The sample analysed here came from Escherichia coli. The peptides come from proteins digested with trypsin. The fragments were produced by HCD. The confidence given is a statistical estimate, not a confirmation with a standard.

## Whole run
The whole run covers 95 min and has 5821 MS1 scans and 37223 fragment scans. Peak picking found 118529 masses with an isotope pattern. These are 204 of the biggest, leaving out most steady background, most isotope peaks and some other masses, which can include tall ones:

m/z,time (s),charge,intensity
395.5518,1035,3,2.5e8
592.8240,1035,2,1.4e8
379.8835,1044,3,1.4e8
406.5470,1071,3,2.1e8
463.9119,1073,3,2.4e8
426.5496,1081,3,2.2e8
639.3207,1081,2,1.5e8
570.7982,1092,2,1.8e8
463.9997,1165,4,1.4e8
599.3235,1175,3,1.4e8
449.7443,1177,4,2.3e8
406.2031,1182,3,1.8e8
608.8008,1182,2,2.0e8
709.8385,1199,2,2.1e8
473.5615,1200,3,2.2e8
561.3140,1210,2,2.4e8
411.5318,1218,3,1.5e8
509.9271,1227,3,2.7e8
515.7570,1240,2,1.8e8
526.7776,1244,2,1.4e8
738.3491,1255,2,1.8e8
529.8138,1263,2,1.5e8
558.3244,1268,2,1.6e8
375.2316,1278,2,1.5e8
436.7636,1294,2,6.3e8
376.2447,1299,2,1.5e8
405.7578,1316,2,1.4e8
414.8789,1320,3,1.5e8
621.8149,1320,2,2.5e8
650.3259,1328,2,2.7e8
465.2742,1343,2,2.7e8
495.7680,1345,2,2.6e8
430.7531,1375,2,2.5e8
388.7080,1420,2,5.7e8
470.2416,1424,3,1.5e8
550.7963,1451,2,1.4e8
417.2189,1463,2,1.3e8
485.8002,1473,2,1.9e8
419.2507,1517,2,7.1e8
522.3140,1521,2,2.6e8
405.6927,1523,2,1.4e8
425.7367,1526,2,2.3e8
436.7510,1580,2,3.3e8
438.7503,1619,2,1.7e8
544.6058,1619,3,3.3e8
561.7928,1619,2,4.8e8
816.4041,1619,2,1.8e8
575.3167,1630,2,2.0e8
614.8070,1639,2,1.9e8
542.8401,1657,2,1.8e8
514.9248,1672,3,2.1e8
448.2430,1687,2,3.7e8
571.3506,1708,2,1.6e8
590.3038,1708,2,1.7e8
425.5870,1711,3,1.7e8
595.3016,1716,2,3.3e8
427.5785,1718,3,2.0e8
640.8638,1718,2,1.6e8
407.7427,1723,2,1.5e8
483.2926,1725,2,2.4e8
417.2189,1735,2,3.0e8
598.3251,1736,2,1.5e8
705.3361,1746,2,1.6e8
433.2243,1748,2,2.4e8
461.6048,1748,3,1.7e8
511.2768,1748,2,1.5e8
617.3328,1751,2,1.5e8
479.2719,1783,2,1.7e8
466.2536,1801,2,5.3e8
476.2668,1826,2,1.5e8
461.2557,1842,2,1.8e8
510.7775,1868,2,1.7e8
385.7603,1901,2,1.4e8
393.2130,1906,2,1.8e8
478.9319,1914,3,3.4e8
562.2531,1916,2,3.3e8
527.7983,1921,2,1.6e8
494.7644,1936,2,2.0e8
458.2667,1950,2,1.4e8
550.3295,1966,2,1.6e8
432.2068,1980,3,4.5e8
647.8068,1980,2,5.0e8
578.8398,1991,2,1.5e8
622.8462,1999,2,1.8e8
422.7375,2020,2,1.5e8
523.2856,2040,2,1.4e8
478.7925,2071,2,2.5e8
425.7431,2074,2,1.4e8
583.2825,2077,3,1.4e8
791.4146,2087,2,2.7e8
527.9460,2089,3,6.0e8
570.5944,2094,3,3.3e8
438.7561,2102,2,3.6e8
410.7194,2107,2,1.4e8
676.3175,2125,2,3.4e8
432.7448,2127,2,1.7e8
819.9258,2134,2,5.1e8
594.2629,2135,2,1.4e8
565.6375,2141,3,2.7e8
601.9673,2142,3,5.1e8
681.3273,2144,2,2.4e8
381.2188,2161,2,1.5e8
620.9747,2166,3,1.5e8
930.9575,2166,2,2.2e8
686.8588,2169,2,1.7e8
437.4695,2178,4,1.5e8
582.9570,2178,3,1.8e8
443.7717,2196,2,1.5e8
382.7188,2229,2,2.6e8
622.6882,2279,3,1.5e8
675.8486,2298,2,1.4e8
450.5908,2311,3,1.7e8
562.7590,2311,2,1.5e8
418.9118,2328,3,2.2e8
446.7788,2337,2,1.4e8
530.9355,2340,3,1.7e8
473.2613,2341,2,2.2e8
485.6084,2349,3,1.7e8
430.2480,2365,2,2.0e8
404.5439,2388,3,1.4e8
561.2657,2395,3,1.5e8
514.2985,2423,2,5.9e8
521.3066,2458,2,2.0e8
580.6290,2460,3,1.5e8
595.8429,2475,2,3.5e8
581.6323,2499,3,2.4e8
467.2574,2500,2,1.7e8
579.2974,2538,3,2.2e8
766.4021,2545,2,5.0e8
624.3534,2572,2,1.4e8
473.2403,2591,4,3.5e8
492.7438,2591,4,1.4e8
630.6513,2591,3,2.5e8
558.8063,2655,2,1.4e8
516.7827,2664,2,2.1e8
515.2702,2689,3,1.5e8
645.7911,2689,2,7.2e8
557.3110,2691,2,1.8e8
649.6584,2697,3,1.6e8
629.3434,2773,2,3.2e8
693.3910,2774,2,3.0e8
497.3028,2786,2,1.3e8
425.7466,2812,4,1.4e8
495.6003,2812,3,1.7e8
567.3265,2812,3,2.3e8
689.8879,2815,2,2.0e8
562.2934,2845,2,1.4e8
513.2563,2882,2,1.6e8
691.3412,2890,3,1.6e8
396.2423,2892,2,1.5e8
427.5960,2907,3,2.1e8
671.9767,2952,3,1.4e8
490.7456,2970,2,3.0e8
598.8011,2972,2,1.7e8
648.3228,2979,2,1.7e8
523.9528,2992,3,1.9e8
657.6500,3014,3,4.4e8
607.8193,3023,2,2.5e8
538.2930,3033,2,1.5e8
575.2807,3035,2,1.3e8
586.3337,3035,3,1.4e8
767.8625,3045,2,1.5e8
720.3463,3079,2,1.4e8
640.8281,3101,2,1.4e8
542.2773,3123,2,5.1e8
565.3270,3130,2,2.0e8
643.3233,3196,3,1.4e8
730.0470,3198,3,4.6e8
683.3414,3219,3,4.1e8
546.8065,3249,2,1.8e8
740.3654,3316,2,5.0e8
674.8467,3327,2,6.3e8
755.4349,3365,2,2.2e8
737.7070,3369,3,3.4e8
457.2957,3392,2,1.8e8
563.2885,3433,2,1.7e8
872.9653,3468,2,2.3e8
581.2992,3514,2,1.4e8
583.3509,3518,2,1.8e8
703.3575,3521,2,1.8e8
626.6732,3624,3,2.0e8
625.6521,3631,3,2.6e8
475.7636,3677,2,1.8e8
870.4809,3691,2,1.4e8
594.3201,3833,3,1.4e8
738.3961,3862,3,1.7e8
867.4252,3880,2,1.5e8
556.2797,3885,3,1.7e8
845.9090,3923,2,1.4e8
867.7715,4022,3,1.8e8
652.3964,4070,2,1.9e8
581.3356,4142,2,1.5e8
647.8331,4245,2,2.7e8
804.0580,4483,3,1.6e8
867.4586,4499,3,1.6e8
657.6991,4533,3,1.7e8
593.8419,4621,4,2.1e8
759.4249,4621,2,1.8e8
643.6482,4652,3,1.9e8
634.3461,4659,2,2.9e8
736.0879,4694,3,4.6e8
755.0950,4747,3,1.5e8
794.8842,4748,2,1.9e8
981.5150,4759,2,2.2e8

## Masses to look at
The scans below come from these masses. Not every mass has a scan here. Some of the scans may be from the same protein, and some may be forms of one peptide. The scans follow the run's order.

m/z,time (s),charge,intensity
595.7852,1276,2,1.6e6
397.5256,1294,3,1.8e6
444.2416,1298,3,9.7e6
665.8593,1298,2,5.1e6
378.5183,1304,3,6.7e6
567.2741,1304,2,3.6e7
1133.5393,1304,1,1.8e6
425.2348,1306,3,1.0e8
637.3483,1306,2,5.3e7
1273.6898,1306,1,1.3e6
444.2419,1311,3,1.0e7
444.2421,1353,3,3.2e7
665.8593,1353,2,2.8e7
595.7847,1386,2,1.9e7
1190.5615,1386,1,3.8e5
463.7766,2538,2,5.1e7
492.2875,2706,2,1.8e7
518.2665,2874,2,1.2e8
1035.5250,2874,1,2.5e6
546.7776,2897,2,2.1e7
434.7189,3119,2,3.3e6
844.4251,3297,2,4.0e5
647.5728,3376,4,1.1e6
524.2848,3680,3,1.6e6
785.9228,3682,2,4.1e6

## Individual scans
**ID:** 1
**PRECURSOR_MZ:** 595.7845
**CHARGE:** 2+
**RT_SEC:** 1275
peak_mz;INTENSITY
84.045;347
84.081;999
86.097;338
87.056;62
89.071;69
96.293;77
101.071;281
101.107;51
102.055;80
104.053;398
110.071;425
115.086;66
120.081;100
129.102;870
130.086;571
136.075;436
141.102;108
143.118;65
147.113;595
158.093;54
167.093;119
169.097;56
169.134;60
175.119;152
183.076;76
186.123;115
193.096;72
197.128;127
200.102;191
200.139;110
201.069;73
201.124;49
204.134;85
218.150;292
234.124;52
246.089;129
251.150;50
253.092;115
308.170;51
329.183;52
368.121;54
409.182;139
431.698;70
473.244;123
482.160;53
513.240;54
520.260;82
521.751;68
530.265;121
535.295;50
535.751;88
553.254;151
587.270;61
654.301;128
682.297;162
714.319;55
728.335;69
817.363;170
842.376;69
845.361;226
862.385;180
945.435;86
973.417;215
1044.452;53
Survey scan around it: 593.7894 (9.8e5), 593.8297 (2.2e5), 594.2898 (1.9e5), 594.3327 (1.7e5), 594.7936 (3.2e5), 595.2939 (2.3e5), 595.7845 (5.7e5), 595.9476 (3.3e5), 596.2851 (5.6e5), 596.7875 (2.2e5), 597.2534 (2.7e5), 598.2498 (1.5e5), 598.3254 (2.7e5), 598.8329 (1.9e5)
Candidate peptides:
1) MNLH[Carbamidomethyl]EYQAK (likely)
From: Succinate--CoA ligase [ADP-forming] subunit beta (sucC, P0A838), if the peptide is right
Assignments:
147.11,y1+
218.15,y2+
473.24,y7++
530.27,y8++
246.09,b2+
553.25,b4+
682.30,b5+
845.36,b6+
973.42,b7+
1044.45,b8+
129.10,y1-H2O+
130.09,y1-NH3+
200.14,y2-H2O+
201.12,y2-NH3+
329.18,y3-NH3+
521.75,y8-NH3++
654.30,a5+
817.36,a6+
587.27,prec-NH3++
200.10,internal-QA
308.17,internal-LH[Carbamidomethyl]
84.05,Imm-E-H2O
84.08,Imm-K-NH3
86.10,Imm-L/I
87.06,Imm-N
101.07,Imm-Q
101.11,Imm-K
102.06,Imm-E
104.05,Imm-M
110.07,Imm-H
136.08,Imm-Y

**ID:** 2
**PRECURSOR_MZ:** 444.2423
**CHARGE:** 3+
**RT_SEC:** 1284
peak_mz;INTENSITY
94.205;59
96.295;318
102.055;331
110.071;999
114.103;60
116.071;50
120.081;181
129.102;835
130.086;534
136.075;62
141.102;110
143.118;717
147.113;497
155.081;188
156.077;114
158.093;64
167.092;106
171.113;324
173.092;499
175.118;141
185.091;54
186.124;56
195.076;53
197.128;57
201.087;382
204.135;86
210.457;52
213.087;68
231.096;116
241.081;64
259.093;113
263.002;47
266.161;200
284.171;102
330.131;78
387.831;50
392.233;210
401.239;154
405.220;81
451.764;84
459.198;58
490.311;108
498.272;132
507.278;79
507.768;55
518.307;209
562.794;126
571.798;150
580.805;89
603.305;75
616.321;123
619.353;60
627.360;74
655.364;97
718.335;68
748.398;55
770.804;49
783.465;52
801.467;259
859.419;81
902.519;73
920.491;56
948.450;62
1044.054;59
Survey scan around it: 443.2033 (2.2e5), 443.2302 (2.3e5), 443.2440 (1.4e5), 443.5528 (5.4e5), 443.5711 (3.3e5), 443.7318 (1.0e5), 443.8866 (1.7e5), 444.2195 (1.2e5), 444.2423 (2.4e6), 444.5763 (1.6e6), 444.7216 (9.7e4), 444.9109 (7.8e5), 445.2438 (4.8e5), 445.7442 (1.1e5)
Candidate peptides:
1) VAEETPH[Carbamidomethyl]LIHK (likely)
From: Succinate--CoA ligase [ADP-forming] subunit beta (sucC, P0A838), if the peptide is right
Assignments:
147.11,y1+
284.17,y2+
801.47,y6+
401.24,y6++
902.52,y7+
451.76,y7++
580.81,y9++
616.32,y10++
171.11,b2+
129.10,y1-H2O+
130.09,y1-NH3+
266.16,y2-H2O+
507.28,y8-H2O++
507.77,y8-NH3++
571.80,y9-H2O++
143.12,a2+
173.09,internal-AE-CO
201.09,internal-AE
213.09,internal-ET-H2O
231.10,internal-ET
241.08,internal-EE-H2O
259.09,internal-EE
330.13,internal-AEE
405.22,internal-PH[Carbamidomethyl]L
518.31,internal-PH[Carbamidomethyl]LI
655.36,internal-PH[Carbamidomethyl]LIH
102.06,Imm-E
110.07,Imm-H

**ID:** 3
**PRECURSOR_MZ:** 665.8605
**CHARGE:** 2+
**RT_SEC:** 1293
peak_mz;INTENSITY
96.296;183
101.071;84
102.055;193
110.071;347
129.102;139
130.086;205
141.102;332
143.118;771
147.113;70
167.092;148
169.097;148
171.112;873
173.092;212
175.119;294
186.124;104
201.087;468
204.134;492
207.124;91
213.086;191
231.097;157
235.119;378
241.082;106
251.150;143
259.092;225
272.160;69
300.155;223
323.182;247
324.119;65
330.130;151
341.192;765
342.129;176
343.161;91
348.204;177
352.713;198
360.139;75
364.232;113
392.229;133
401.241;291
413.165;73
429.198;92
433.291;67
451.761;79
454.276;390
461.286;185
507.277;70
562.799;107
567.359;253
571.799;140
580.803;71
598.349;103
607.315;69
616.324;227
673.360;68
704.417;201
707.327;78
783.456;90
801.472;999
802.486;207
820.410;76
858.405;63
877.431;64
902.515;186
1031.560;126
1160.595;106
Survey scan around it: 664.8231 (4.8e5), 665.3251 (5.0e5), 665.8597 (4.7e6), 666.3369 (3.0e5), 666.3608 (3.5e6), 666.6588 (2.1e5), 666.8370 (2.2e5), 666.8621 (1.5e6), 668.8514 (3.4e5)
Candidate peptides:
1) VAEETPHLIH[Carbamidomethyl]K (likely)
From: Succinate--CoA ligase [ADP-forming] subunit beta (sucC, P0A838), if the peptide is right
Assignments:
147.11,y1+
341.19,y2+
454.28,y3+
567.36,y4+
704.42,y5+
352.71,y5++
801.47,y6+
401.24,y6++
902.52,y7+
451.76,y7++
1031.56,y8+
1160.60,y9+
580.80,y9++
616.32,y10++
171.11,b2+
300.16,b3+
429.20,b4+
877.43,b8+
129.10,y1-H2O+
130.09,y1-NH3+
323.18,y2-H2O+
507.28,y8-H2O++
571.80,y9-H2O++
607.32,y10-H2O++
143.12,a2+
272.16,a3+
173.09,internal-AE-CO
201.09,internal-AE
207.12,internal-PH-CO
213.09,internal-ET-H2O
231.10,internal-ET
235.12,internal-PH
241.08,internal-EE-H2O
251.15,internal-HL
259.09,internal-EE
330.13,internal-AEE
342.13,internal-EET-H2O
348.20,internal-PHL
360.14,internal-EET
364.23,internal-HLI
461.29,internal-PHLI
102.06,Imm-E
110.07,Imm-H

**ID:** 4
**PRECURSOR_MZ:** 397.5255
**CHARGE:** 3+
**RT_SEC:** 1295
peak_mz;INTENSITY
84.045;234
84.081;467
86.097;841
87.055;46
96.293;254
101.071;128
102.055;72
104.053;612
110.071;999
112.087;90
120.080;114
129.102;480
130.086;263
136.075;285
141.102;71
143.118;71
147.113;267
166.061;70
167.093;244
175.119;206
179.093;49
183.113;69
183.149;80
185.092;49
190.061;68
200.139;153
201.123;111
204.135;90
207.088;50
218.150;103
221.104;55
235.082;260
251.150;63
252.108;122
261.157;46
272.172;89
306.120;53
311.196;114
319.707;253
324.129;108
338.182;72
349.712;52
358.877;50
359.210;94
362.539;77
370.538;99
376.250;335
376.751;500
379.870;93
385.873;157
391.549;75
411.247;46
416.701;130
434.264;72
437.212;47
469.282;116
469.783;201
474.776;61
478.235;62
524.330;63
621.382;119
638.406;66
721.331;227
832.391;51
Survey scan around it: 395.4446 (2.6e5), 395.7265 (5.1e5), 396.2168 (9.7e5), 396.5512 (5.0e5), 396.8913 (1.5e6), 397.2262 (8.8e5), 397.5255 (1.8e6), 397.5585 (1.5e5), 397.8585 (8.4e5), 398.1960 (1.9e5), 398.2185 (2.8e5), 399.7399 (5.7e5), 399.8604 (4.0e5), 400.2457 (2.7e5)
Candidate peptides:
1) MNLH[Carbamidomethyl]EYQAK (long shot)
From: Succinate--CoA ligase [ADP-forming] subunit beta (sucC, P0A838), if the peptide is right
Assignments:
147.11,y1+
218.15,y2+
832.39,y6+
416.70,y6++
129.10,y1-H2O+
130.09,y1-NH3+
200.14,y2-H2O+
201.12,y2-NH3+
437.21,internal-LH[Carbamidomethyl]E
84.05,Imm-E-H2O
84.08,Imm-K-NH3
86.10,Imm-L/I
87.06,Imm-N
101.07,Imm-Q
102.06,Imm-E
104.05,Imm-M
110.07,Imm-H
136.08,Imm-Y

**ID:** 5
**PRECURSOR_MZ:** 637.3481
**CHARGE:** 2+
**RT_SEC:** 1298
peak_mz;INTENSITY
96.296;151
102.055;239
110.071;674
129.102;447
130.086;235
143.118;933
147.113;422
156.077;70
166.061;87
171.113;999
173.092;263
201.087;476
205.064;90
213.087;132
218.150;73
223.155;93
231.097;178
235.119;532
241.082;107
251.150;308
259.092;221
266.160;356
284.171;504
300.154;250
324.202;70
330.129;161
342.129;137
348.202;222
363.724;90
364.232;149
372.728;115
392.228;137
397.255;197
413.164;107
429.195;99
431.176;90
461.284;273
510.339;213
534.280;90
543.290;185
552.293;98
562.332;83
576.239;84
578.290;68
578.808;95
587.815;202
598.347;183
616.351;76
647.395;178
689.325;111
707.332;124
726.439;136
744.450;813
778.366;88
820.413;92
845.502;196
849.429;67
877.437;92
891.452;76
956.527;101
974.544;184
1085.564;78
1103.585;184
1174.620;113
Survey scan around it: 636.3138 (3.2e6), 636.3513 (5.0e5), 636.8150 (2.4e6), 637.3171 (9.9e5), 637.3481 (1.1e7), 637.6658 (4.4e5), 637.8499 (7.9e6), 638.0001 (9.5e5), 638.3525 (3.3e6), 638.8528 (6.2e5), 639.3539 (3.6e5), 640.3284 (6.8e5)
Candidate peptides:
1) VAEETPHLIHK (near certain)
From: Succinate--CoA ligase [ADP-forming] subunit beta (sucC, P0A838)
Assignments:
147.11,y1+
284.17,y2+
397.26,y3+
510.34,y4+
647.40,y5+
324.20,y5++
744.45,y6+
372.73,y6++
845.50,y7+
974.54,y8+
1103.59,y9+
552.29,y9++
1174.62,y10+
587.82,y10++
171.11,b2+
300.15,b3+
429.20,b4+
877.44,b8+
129.10,y1-H2O+
130.09,y1-NH3+
266.16,y2-H2O+
956.53,y8-H2O+
1085.56,y9-H2O+
543.29,y9-H2O++
578.81,y10-H2O++
143.12,a2+
173.09,internal-AE-CO
201.09,internal-AE
213.09,internal-ET-H2O
223.16,internal-HL-CO
231.10,internal-ET
235.12,internal-PH
241.08,internal-EE-H2O
251.15,internal-HL
259.09,internal-EE
330.13,internal-AEE
348.20,internal-PHL
364.23,internal-HLI
431.18,internal-AEET
461.28,internal-PHLI
598.35,internal-PHLIH
102.06,Imm-E
110.07,Imm-H

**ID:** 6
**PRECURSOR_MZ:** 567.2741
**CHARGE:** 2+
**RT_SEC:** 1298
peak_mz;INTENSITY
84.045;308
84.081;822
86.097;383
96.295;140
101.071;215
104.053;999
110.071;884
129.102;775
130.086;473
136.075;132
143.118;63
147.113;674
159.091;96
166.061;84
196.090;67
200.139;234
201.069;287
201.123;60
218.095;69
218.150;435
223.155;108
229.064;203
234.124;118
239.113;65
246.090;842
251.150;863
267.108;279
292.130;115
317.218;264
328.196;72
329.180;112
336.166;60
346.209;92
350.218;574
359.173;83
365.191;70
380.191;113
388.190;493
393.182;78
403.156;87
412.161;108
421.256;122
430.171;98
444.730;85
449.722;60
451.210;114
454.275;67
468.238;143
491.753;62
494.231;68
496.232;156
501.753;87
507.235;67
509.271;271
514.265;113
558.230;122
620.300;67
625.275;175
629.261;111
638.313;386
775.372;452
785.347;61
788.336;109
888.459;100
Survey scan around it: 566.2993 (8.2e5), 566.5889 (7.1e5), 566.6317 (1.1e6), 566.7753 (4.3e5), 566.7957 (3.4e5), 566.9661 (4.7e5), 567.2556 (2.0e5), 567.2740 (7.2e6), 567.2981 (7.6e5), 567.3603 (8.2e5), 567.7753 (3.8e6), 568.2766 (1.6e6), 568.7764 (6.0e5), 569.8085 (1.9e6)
Candidate peptides:
1) MNLHEYQAK (near certain)
From: Succinate--CoA ligase [ADP-forming] subunit beta (sucC, P0A838)
Assignments:
147.11,y1+
218.15,y2+
346.21,y3+
509.27,y4+
638.31,y5+
775.37,y6+
388.19,y6++
888.46,y7+
444.73,y7++
501.75,y8++
246.09,b2+
359.17,b3+
496.23,b4+
625.28,b5+
788.34,b6+
129.10,y1-H2O+
130.09,y1-NH3+
200.14,y2-H2O+
201.12,y2-NH3+
328.20,y3-H2O+
329.18,y3-NH3+
620.30,y5-H2O+
229.06,b2-NH3+
218.10,a2+
468.24,a4+
223.16,internal-LH-CO
239.11,internal-HE-CO
251.15,internal-LH
267.11,internal-HE
292.13,internal-YQ
365.19,internal-NLH
380.19,internal-LHE
412.16,internal-HEY-H2O
430.17,internal-HEY
494.23,internal-NLHE
558.23,internal-HEYQ
84.05,Imm-E-H2O
84.08,Imm-K-NH3
86.10,Imm-L/I
101.07,Imm-Q
104.05,Imm-M
110.07,Imm-H
136.08,Imm-Y

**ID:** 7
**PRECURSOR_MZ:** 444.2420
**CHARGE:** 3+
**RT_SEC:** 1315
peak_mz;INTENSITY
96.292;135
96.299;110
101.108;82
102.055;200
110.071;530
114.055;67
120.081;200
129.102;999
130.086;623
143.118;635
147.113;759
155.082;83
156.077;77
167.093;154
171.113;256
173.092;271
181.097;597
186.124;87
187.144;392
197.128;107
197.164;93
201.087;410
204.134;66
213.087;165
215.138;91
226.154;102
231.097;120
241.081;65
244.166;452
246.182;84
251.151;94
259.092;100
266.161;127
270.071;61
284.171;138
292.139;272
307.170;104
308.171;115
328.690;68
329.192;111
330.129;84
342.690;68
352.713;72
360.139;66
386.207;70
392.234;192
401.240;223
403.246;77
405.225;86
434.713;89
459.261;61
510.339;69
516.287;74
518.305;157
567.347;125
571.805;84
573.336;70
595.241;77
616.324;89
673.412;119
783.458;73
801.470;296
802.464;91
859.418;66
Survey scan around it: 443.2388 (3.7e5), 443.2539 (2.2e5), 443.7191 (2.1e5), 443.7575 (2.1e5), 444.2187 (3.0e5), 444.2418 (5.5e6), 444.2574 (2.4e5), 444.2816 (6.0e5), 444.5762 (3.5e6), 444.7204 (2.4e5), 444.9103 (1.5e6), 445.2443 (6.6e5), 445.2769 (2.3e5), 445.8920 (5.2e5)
Compared with scan 5, this peptide measures about 57.02 Da heavier. The peaks in common include scan 5's b2+, y1+, y2+ and y4+. Moved by the same mass, divided by the ion's charge: that scan's y5++ to 352.71, y6+ to 801.47, y6++ to 401.24, y10++ to 616.32.
Candidate peptides:
1) VAEETPH[Carbamidomethyl]LIHK (very likely)
From: Succinate--CoA ligase [ADP-forming] subunit beta (sucC, P0A838)
Assignments:
147.11,y1+
284.17,y2+
510.34,y4+
352.71,y5++
801.47,y6+
401.24,y6++
516.29,y8++
616.32,y10++
171.11,b2+
129.10,y1-H2O+
130.09,y1-NH3+
266.16,y2-H2O+
571.81,y9-H2O++
143.12,a2+
330.13,internal-AEE
360.14,internal-EET
405.23,internal-PH[Carbamidomethyl]L
518.31,internal-PH[Carbamidomethyl]LI
101.11,Imm-K
102.06,Imm-E
110.07,Imm-H

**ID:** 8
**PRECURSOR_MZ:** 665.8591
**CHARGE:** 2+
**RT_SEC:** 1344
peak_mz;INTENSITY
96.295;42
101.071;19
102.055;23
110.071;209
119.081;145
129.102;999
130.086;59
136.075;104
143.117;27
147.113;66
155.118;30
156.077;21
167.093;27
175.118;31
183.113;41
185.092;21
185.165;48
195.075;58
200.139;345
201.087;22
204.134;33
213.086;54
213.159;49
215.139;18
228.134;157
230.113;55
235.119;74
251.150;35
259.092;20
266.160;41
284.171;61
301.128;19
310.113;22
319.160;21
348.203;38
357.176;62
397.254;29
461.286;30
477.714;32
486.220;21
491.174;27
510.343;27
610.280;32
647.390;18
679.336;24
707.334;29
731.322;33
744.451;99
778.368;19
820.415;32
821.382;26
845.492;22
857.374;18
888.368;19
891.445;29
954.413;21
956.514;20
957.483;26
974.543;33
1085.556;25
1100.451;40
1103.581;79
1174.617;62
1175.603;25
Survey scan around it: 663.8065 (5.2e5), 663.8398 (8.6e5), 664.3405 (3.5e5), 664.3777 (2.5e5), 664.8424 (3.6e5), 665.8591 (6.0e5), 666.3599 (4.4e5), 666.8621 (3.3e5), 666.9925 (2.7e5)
Same neutral mass as scan 7, at another charge and at about the same time. A modification may sit on another residue here, which would move the fragments between the two sites. Shared peaks include scan 7's y1+, y2+ and y4+.
Candidate peptides:
1) [Carbamidomethyl]-VAEETPHLIHK (very likely)
From: Succinate--CoA ligase [ADP-forming] subunit beta (sucC, P0A838)
Assignments:
147.11,y1+
284.17,y2+
397.25,y3+
510.34,y4+
647.39,y5+
744.45,y6+
845.49,y7+
974.54,y8+
1103.58,y9+
1174.62,y10+
228.13,b2+
357.18,b3+
486.22,b4+
821.38,b7+
130.09,y1-NH3+
266.16,y2-H2O+
1085.56,y9-H2O+
129.10,a1+
200.14,a2+
201.09,internal-AE
235.12,internal-PH
251.15,internal-HL
259.09,internal-EE
348.20,internal-PHL
461.29,internal-PHLI
102.06,Imm-E
110.07,Imm-H

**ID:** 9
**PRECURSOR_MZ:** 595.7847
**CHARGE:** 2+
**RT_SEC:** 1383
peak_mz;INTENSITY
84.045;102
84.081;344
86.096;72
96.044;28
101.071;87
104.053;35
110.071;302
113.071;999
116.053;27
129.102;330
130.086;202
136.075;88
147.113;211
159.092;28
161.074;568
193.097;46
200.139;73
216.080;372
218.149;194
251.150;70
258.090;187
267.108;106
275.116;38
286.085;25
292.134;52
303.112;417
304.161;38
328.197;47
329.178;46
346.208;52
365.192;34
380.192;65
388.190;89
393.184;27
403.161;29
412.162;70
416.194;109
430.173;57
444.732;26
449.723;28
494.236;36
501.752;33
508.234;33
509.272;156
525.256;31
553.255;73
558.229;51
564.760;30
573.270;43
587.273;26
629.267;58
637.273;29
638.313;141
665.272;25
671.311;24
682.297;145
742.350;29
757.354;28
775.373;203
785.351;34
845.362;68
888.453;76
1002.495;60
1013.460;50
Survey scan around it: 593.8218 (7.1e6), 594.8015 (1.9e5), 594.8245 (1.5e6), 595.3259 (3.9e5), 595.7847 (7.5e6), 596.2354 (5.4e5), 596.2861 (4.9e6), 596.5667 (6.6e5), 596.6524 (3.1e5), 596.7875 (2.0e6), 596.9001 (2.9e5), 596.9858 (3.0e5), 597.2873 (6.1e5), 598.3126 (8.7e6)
Compared with scan 6, this peptide measures about 57.02 Da heavier. Shared peaks include that scan's y3+, y4+, y5+, y6+, y6++, y7+, y7++ and y8++. Moved by the same mass: that scan's b2+ to 303.11, b3+ to 416.19, b4+ to 553.26, b5+ to 682.30, b6+ to 845.36.
Candidate peptides:
1) [Carbamidomethyl]-MNLHEYQAK (very likely)
From: Succinate--CoA ligase [ADP-forming] subunit beta (sucC, P0A838)
Assignments:
147.11,y1+
218.15,y2+
346.21,y3+
509.27,y4+
638.31,y5+
775.37,y6+
388.19,y6++
888.45,y7+
444.73,y7++
1002.50,y8+
501.75,y8++
303.11,b2+
416.19,b3+
553.26,b4+
682.30,b5+
845.36,b6+
129.10,y1-H2O+
130.09,y1-NH3+
200.14,y2-H2O+
328.20,y3-H2O+
329.18,y3-NH3+
286.09,b2-NH3+
665.27,b5-NH3+
161.07,a1+
275.12,a2+
525.26,a4+
587.27,prec-NH3++
251.15,internal-LH
267.11,internal-HE
365.19,internal-NLH
380.19,internal-LHE
412.16,internal-HEY-H2O
430.17,internal-HEY
494.24,internal-NLHE
558.23,internal-HEYQ
84.05,Imm-E-H2O
84.08,Imm-K-NH3
86.10,Imm-L/I
101.07,Imm-Q
104.05,Imm-M
110.07,Imm-H
136.08,Imm-Y

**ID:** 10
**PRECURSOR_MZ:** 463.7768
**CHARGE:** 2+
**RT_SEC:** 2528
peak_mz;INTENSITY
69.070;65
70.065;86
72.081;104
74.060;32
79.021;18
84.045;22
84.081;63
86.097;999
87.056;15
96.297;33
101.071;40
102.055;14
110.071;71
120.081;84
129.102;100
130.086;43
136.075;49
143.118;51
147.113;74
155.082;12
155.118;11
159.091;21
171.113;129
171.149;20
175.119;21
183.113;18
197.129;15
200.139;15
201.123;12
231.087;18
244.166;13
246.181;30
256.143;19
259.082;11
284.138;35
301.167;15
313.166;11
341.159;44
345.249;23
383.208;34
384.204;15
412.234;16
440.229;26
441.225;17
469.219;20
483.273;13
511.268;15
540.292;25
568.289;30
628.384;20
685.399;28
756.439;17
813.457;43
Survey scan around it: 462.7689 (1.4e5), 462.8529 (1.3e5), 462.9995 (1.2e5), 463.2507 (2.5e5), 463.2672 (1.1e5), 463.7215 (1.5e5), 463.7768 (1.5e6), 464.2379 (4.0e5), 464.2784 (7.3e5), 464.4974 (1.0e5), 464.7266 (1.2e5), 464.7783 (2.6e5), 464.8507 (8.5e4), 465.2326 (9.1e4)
Candidate peptides:
1) IGAGPWVVK (near certain)
From: Succinate--CoA ligase [ADP-forming] subunit beta (sucC, P0A838)
Assignments:
147.11,y1+
246.18,y2+
345.25,y3+
628.38,y5+
685.40,y6+
756.44,y7+
813.46,y8+
171.11,b2+
129.10,y1-H2O+
130.09,y1-NH3+
143.12,a2+
155.08,internal-GP
256.14,internal-PW-CO
284.14,internal-PW
341.16,internal-GPW
383.21,internal-PWV
440.23,internal-GPWV
70.07,Imm-P
72.08,Imm-V
84.08,Imm-K-NH3
86.10,Imm-L/I
159.09,Imm-W

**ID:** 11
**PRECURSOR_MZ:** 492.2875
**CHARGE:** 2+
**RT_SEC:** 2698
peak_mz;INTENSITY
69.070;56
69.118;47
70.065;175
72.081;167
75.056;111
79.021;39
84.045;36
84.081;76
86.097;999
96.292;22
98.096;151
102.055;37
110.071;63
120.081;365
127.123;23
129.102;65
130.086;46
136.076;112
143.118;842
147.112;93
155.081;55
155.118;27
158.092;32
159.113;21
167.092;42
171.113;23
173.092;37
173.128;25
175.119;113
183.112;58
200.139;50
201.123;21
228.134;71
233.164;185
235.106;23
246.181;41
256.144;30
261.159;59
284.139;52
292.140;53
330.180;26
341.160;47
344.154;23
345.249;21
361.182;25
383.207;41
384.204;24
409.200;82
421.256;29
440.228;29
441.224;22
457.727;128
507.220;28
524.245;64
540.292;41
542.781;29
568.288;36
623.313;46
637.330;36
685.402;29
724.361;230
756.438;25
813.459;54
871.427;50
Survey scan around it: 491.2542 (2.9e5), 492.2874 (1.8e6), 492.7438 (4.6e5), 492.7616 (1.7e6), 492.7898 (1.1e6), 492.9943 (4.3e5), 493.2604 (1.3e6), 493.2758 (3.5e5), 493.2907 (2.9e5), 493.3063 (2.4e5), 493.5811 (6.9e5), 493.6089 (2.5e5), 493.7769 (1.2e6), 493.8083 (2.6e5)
Relative to scan 10, this peptide measures about 57.02 Da heavier. The peaks in common include that scan's y1+, y2+, y3+, y6+, y7+ and y8+. Moved by the same mass: that scan's b2+ to 228.13.
Candidate peptides:
1) [Carbamidomethyl]-IGAGPWVVK (likely)
From: Succinate--CoA ligase [ADP-forming] subunit beta (sucC, P0A838), if the peptide is right
Assignments:
147.11,y1+
246.18,y2+
345.25,y3+
685.40,y6+
756.44,y7+
813.46,y8+
171.11,b1+
228.13,b2+
129.10,y1-H2O+
130.09,y1-NH3+
143.12,a1+
200.14,a2+
155.08,internal-GP
256.14,internal-PW-CO
284.14,internal-PW
341.16,internal-GPW
383.21,internal-PWV
440.23,internal-GPWV
70.07,Imm-P
72.08,Imm-V
84.08,Imm-K-NH3
86.10,Imm-L/I

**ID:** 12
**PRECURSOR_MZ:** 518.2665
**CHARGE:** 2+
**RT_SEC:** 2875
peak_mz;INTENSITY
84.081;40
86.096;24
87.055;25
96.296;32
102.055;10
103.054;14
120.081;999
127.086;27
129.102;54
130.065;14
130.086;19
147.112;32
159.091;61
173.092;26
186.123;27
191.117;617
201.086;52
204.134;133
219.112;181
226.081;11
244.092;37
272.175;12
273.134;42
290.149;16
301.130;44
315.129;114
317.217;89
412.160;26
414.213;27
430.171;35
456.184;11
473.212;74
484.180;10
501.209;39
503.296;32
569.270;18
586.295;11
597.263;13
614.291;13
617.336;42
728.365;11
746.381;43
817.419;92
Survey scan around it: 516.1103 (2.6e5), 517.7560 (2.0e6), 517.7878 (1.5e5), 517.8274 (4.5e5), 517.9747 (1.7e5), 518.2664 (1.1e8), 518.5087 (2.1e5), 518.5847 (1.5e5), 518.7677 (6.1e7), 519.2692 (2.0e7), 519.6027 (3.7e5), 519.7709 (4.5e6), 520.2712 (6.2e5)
Candidate peptides:
1) AFAENWLGK (near certain)
From: Succinate--CoA ligase [ADP-forming] subunit beta (sucC, P0A838)
Assignments:
147.11,y1+
204.13,y2+
317.22,y3+
503.30,y4+
617.34,y5+
746.38,y6+
817.42,y7+
219.11,b2+
290.15,b3+
129.10,y1-H2O+
130.09,y1-NH3+
186.12,y2-H2O+
728.37,y6-H2O+
191.12,a2+
173.09,internal-AE-CO
201.09,internal-AE
226.08,internal-EN-H2O
244.09,internal-EN
273.13,internal-NW-CO
301.13,internal-NW
315.13,internal-AEN
412.16,internal-ENW-H2O
414.21,internal-NWL
430.17,internal-ENW
501.21,internal-AENW
84.08,Imm-K-NH3
86.10,Imm-L/I
87.06,Imm-N
102.06,Imm-E
120.08,Imm-F
159.09,Imm-W

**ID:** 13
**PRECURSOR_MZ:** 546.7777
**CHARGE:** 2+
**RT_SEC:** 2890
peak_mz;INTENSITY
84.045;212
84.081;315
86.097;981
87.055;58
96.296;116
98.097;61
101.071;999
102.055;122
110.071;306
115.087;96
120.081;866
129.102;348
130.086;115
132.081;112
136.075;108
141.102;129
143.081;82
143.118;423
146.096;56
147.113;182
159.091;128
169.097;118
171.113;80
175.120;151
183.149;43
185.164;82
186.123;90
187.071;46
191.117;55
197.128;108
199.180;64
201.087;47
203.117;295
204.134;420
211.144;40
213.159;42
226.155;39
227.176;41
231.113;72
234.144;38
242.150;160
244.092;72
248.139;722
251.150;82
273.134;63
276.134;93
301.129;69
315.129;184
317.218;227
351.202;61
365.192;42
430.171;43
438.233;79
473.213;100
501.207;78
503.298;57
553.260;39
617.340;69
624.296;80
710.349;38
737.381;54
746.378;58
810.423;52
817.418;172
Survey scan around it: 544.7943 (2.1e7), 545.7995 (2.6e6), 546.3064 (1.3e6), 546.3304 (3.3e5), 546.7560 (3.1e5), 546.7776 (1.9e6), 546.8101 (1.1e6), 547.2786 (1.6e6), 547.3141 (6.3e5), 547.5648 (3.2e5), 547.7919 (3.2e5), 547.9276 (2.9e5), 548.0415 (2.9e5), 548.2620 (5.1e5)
Against scan 12, the neutral mass is about 57.02 Da heavier. Shared peaks include that scan's y1+, y2+, y3+, y4+, y5+, y6+ and y7+. Shifted by that mass: that scan's b2+ to 276.13.
Candidate peptides:
1) [Carbamidomethyl]-AFAENWLGK (likely)
From: Succinate--CoA ligase [ADP-forming] subunit beta (sucC, P0A838), if the peptide is right
Assignments:
147.11,y1+
204.13,y2+
317.22,y3+
503.30,y4+
617.34,y5+
746.38,y6+
817.42,y7+
276.13,b2+
129.10,y1-H2O+
130.09,y1-NH3+
186.12,y2-H2O+
101.07,a1+
248.14,a2+
143.12,internal-LG-CO
171.11,internal-LG
201.09,internal-AE
244.09,internal-EN
273.13,internal-NW-CO
301.13,internal-NW
315.13,internal-AEN
430.17,internal-ENW
501.21,internal-AENW
84.05,Imm-E-H2O
84.08,Imm-K-NH3
86.10,Imm-L/I
87.06,Imm-N
102.06,Imm-E
120.08,Imm-F
159.09,Imm-W

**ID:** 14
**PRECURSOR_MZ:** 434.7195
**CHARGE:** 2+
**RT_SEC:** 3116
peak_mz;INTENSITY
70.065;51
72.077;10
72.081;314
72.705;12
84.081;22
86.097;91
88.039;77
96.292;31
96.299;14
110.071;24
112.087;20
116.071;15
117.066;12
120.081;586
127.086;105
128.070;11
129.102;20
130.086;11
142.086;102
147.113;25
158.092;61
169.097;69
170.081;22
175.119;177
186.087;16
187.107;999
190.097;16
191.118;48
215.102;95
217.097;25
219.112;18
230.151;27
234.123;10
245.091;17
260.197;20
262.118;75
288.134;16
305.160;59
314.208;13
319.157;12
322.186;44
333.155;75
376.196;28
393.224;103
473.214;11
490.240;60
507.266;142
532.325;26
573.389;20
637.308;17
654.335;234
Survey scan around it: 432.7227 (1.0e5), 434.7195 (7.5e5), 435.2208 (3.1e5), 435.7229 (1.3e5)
Candidate peptides:
1) DVFNAFR (near certain)
From: Uracil-DNA glycosylase (ung, Q8X444)
Assignments:
175.12,y1+
322.19,y2+
393.22,y3+
507.27,y4+
654.34,y5+
215.10,b2+
158.09,y1-NH3+
305.16,y2-NH3+
376.20,y3-NH3+
490.24,y4-NH3+
637.31,y5-NH3+
319.16,y5-NH3++
88.04,a1+
187.11,a2+
186.09,internal-NA
191.12,internal-AF-CO
219.11,internal-AF
234.12,internal-FN-CO
262.12,internal-FN
333.16,internal-FNA
72.08,Imm-V
112.09,Imm-R-NH3
120.08,Imm-F

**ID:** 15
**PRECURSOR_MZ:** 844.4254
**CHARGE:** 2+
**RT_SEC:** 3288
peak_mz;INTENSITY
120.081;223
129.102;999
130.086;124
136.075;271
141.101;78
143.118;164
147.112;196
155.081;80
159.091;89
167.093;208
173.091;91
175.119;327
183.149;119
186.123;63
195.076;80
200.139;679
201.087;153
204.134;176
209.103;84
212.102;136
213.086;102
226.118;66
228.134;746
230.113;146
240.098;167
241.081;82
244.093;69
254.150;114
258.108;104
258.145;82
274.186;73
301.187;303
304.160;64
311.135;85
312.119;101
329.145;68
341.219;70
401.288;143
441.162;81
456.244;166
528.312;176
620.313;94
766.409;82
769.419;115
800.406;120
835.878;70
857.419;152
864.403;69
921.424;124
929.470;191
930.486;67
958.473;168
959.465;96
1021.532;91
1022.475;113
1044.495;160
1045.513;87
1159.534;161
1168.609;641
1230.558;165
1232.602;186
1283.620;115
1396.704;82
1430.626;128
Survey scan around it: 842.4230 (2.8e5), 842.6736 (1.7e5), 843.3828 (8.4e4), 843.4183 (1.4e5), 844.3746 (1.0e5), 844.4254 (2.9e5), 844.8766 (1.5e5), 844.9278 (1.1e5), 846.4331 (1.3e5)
Candidate peptides:
1) [Carbamidomethyl]-VALDPLTGPM[Oxidation]PYQGR (likely)
From: Succinate--CoA ligase [ADP-forming] subunit beta (sucC, P0A838), if the peptide is right
Assignments:
175.12,y1+
620.31,y5+
864.40,y7+
921.42,y8+
1022.48,y9+
1232.60,y11+
228.13,b2+
341.22,b3+
456.24,b4+
800.41,y7-CH4SO+
958.47,y9-CH4SO+
1168.61,y11-CH4SO+
129.10,a1+
200.14,a2+
136.08,Imm-Y

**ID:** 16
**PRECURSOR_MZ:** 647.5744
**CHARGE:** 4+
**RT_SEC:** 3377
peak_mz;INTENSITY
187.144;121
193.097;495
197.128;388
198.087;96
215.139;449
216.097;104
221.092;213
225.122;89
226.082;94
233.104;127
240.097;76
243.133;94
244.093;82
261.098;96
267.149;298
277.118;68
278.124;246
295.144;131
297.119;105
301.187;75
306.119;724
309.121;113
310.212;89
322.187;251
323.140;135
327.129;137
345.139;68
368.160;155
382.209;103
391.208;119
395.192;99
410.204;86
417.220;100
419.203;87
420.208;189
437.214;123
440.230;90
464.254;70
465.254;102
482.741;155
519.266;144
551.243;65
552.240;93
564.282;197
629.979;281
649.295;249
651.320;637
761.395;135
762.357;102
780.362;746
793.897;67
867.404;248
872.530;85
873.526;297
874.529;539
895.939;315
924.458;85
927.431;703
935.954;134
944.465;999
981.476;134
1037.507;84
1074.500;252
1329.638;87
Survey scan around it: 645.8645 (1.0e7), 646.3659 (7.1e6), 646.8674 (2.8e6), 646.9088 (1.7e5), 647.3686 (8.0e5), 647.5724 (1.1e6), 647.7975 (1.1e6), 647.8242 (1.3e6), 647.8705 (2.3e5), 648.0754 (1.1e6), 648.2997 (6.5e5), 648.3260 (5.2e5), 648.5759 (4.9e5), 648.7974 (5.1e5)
Candidate peptides:
1) ELENTIPGFTRPNHGYLESWAR (very likely)
From: Uracil-DNA glycosylase (ung, Q8X444)
Assignments:
519.27,y4+
761.40,y6+
924.46,y7+
981.48,y8+
1329.64,y11+
793.90,y13++
895.94,y15++
944.47,y16++
629.98,y16+++
243.13,b2+
935.95,y16-NH3++
225.12,b2-H2O+
215.14,a2+
327.13,internal-ENT-H2O
345.14,internal-ENT

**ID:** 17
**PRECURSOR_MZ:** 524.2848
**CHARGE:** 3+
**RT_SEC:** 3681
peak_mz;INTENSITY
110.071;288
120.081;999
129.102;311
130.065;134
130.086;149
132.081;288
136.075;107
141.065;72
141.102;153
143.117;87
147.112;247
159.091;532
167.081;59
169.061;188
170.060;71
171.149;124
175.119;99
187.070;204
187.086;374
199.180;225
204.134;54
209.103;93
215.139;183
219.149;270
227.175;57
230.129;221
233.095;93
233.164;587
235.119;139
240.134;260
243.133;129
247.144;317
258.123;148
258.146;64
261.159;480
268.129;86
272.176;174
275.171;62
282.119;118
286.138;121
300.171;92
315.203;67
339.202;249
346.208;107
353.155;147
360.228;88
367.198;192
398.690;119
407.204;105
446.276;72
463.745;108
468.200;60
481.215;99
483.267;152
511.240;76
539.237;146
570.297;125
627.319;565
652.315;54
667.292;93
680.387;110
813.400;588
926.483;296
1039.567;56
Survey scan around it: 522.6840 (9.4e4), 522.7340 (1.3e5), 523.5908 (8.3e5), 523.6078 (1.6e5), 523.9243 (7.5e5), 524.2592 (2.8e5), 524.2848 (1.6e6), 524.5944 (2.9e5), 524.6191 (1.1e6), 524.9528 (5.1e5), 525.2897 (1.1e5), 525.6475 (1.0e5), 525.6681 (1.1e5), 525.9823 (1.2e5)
Candidate peptides:
1) EGVVFLLWGSHAQK (near certain)
From: Uracil-DNA glycosylase (ung, Q8X444)
Assignments:
147.11,y1+
275.17,y2+
346.21,y3+
483.27,y4+
570.30,y5+
627.32,y6+
813.40,y7+
407.20,y7++
926.48,y8+
463.75,y8++
1039.57,y9+
187.07,b2+
286.14,b3+
129.10,y1-H2O+
130.09,y1-NH3+
398.69,y7-NH3++
169.06,b2-H2O+
268.13,b3-H2O+
367.20,b4-H2O+
258.15,a3+
199.18,internal-LL-CO
209.10,internal-HA
219.15,internal-VF-CO
227.18,internal-LL
233.16,internal-FL-CO
247.14,internal-VF
261.16,internal-FL
272.18,internal-LW-CO
282.12,internal-GSH
300.17,internal-LW
353.16,internal-GSHA
360.23,internal-VFL
468.20,internal-WGSH
110.07,Imm-H
120.08,Imm-F
159.09,Imm-W

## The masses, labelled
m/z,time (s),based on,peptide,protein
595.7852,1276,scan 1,MNLH[Carbamidomethyl]EYQAK (uncertain),"sucC, if the peptide is right"
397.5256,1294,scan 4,MNLH[Carbamidomethyl]EYQAK (only a guess),"sucC, if the peptide is right"
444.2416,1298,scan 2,VAEETPH[Carbamidomethyl]LIHK (uncertain),"sucC, if the peptide is right"
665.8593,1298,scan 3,VAEETPHLIH[Carbamidomethyl]K (uncertain),"sucC, if the peptide is right"
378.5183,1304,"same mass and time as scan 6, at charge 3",MNLHEYQAK,sucC
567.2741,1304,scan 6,MNLHEYQAK,sucC
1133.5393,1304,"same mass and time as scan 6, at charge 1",MNLHEYQAK,sucC
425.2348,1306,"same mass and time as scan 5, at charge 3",VAEETPHLIHK,sucC
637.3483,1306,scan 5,VAEETPHLIHK,sucC
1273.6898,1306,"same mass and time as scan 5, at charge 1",VAEETPHLIHK,sucC
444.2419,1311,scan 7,VAEETPH[Carbamidomethyl]LIHK,sucC
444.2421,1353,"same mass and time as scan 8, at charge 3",[Carbamidomethyl]-VAEETPHLIHK,sucC
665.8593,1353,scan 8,[Carbamidomethyl]-VAEETPHLIHK,sucC
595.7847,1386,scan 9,[Carbamidomethyl]-MNLHEYQAK,sucC
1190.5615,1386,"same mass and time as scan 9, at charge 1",[Carbamidomethyl]-MNLHEYQAK,sucC
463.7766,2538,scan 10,IGAGPWVVK,sucC
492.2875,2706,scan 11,[Carbamidomethyl]-IGAGPWVVK (uncertain),"sucC, if the peptide is right"
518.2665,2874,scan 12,AFAENWLGK,sucC
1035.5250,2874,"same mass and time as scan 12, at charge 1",AFAENWLGK,sucC
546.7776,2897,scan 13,[Carbamidomethyl]-AFAENWLGK (uncertain),"sucC, if the peptide is right"
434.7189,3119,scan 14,DVFNAFR,ung
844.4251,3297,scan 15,[Carbamidomethyl]-VALDPLTGPM[Oxidation]PYQGR (uncertain),"sucC, if the peptide is right"
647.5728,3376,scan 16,ELENTIPGFTRPNHGYLESWAR,ung
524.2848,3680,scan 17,EGVVFLLWGSHAQK,ung
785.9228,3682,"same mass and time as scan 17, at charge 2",EGVVFLLWGSHAQK,ung

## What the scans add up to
- Scans 5, 6, 7, 8, 9, 10 and 12: 4 peptides of Succinate--CoA ligase [ADP-forming] subunit beta (sucC, P0A838). These scans cover residues 1-9, 38-46, 71-79 and 136-146 of its 388 residues. Scans 1, 2, 3, 4, 11, 13 and 15 may belong here too.
- Scans 14, 16 and 17: 3 peptides of Uracil-DNA glycosylase (ung, Q8X444). These scans cover residues 43-49, 95-116 and 157-170 of its 229 residues.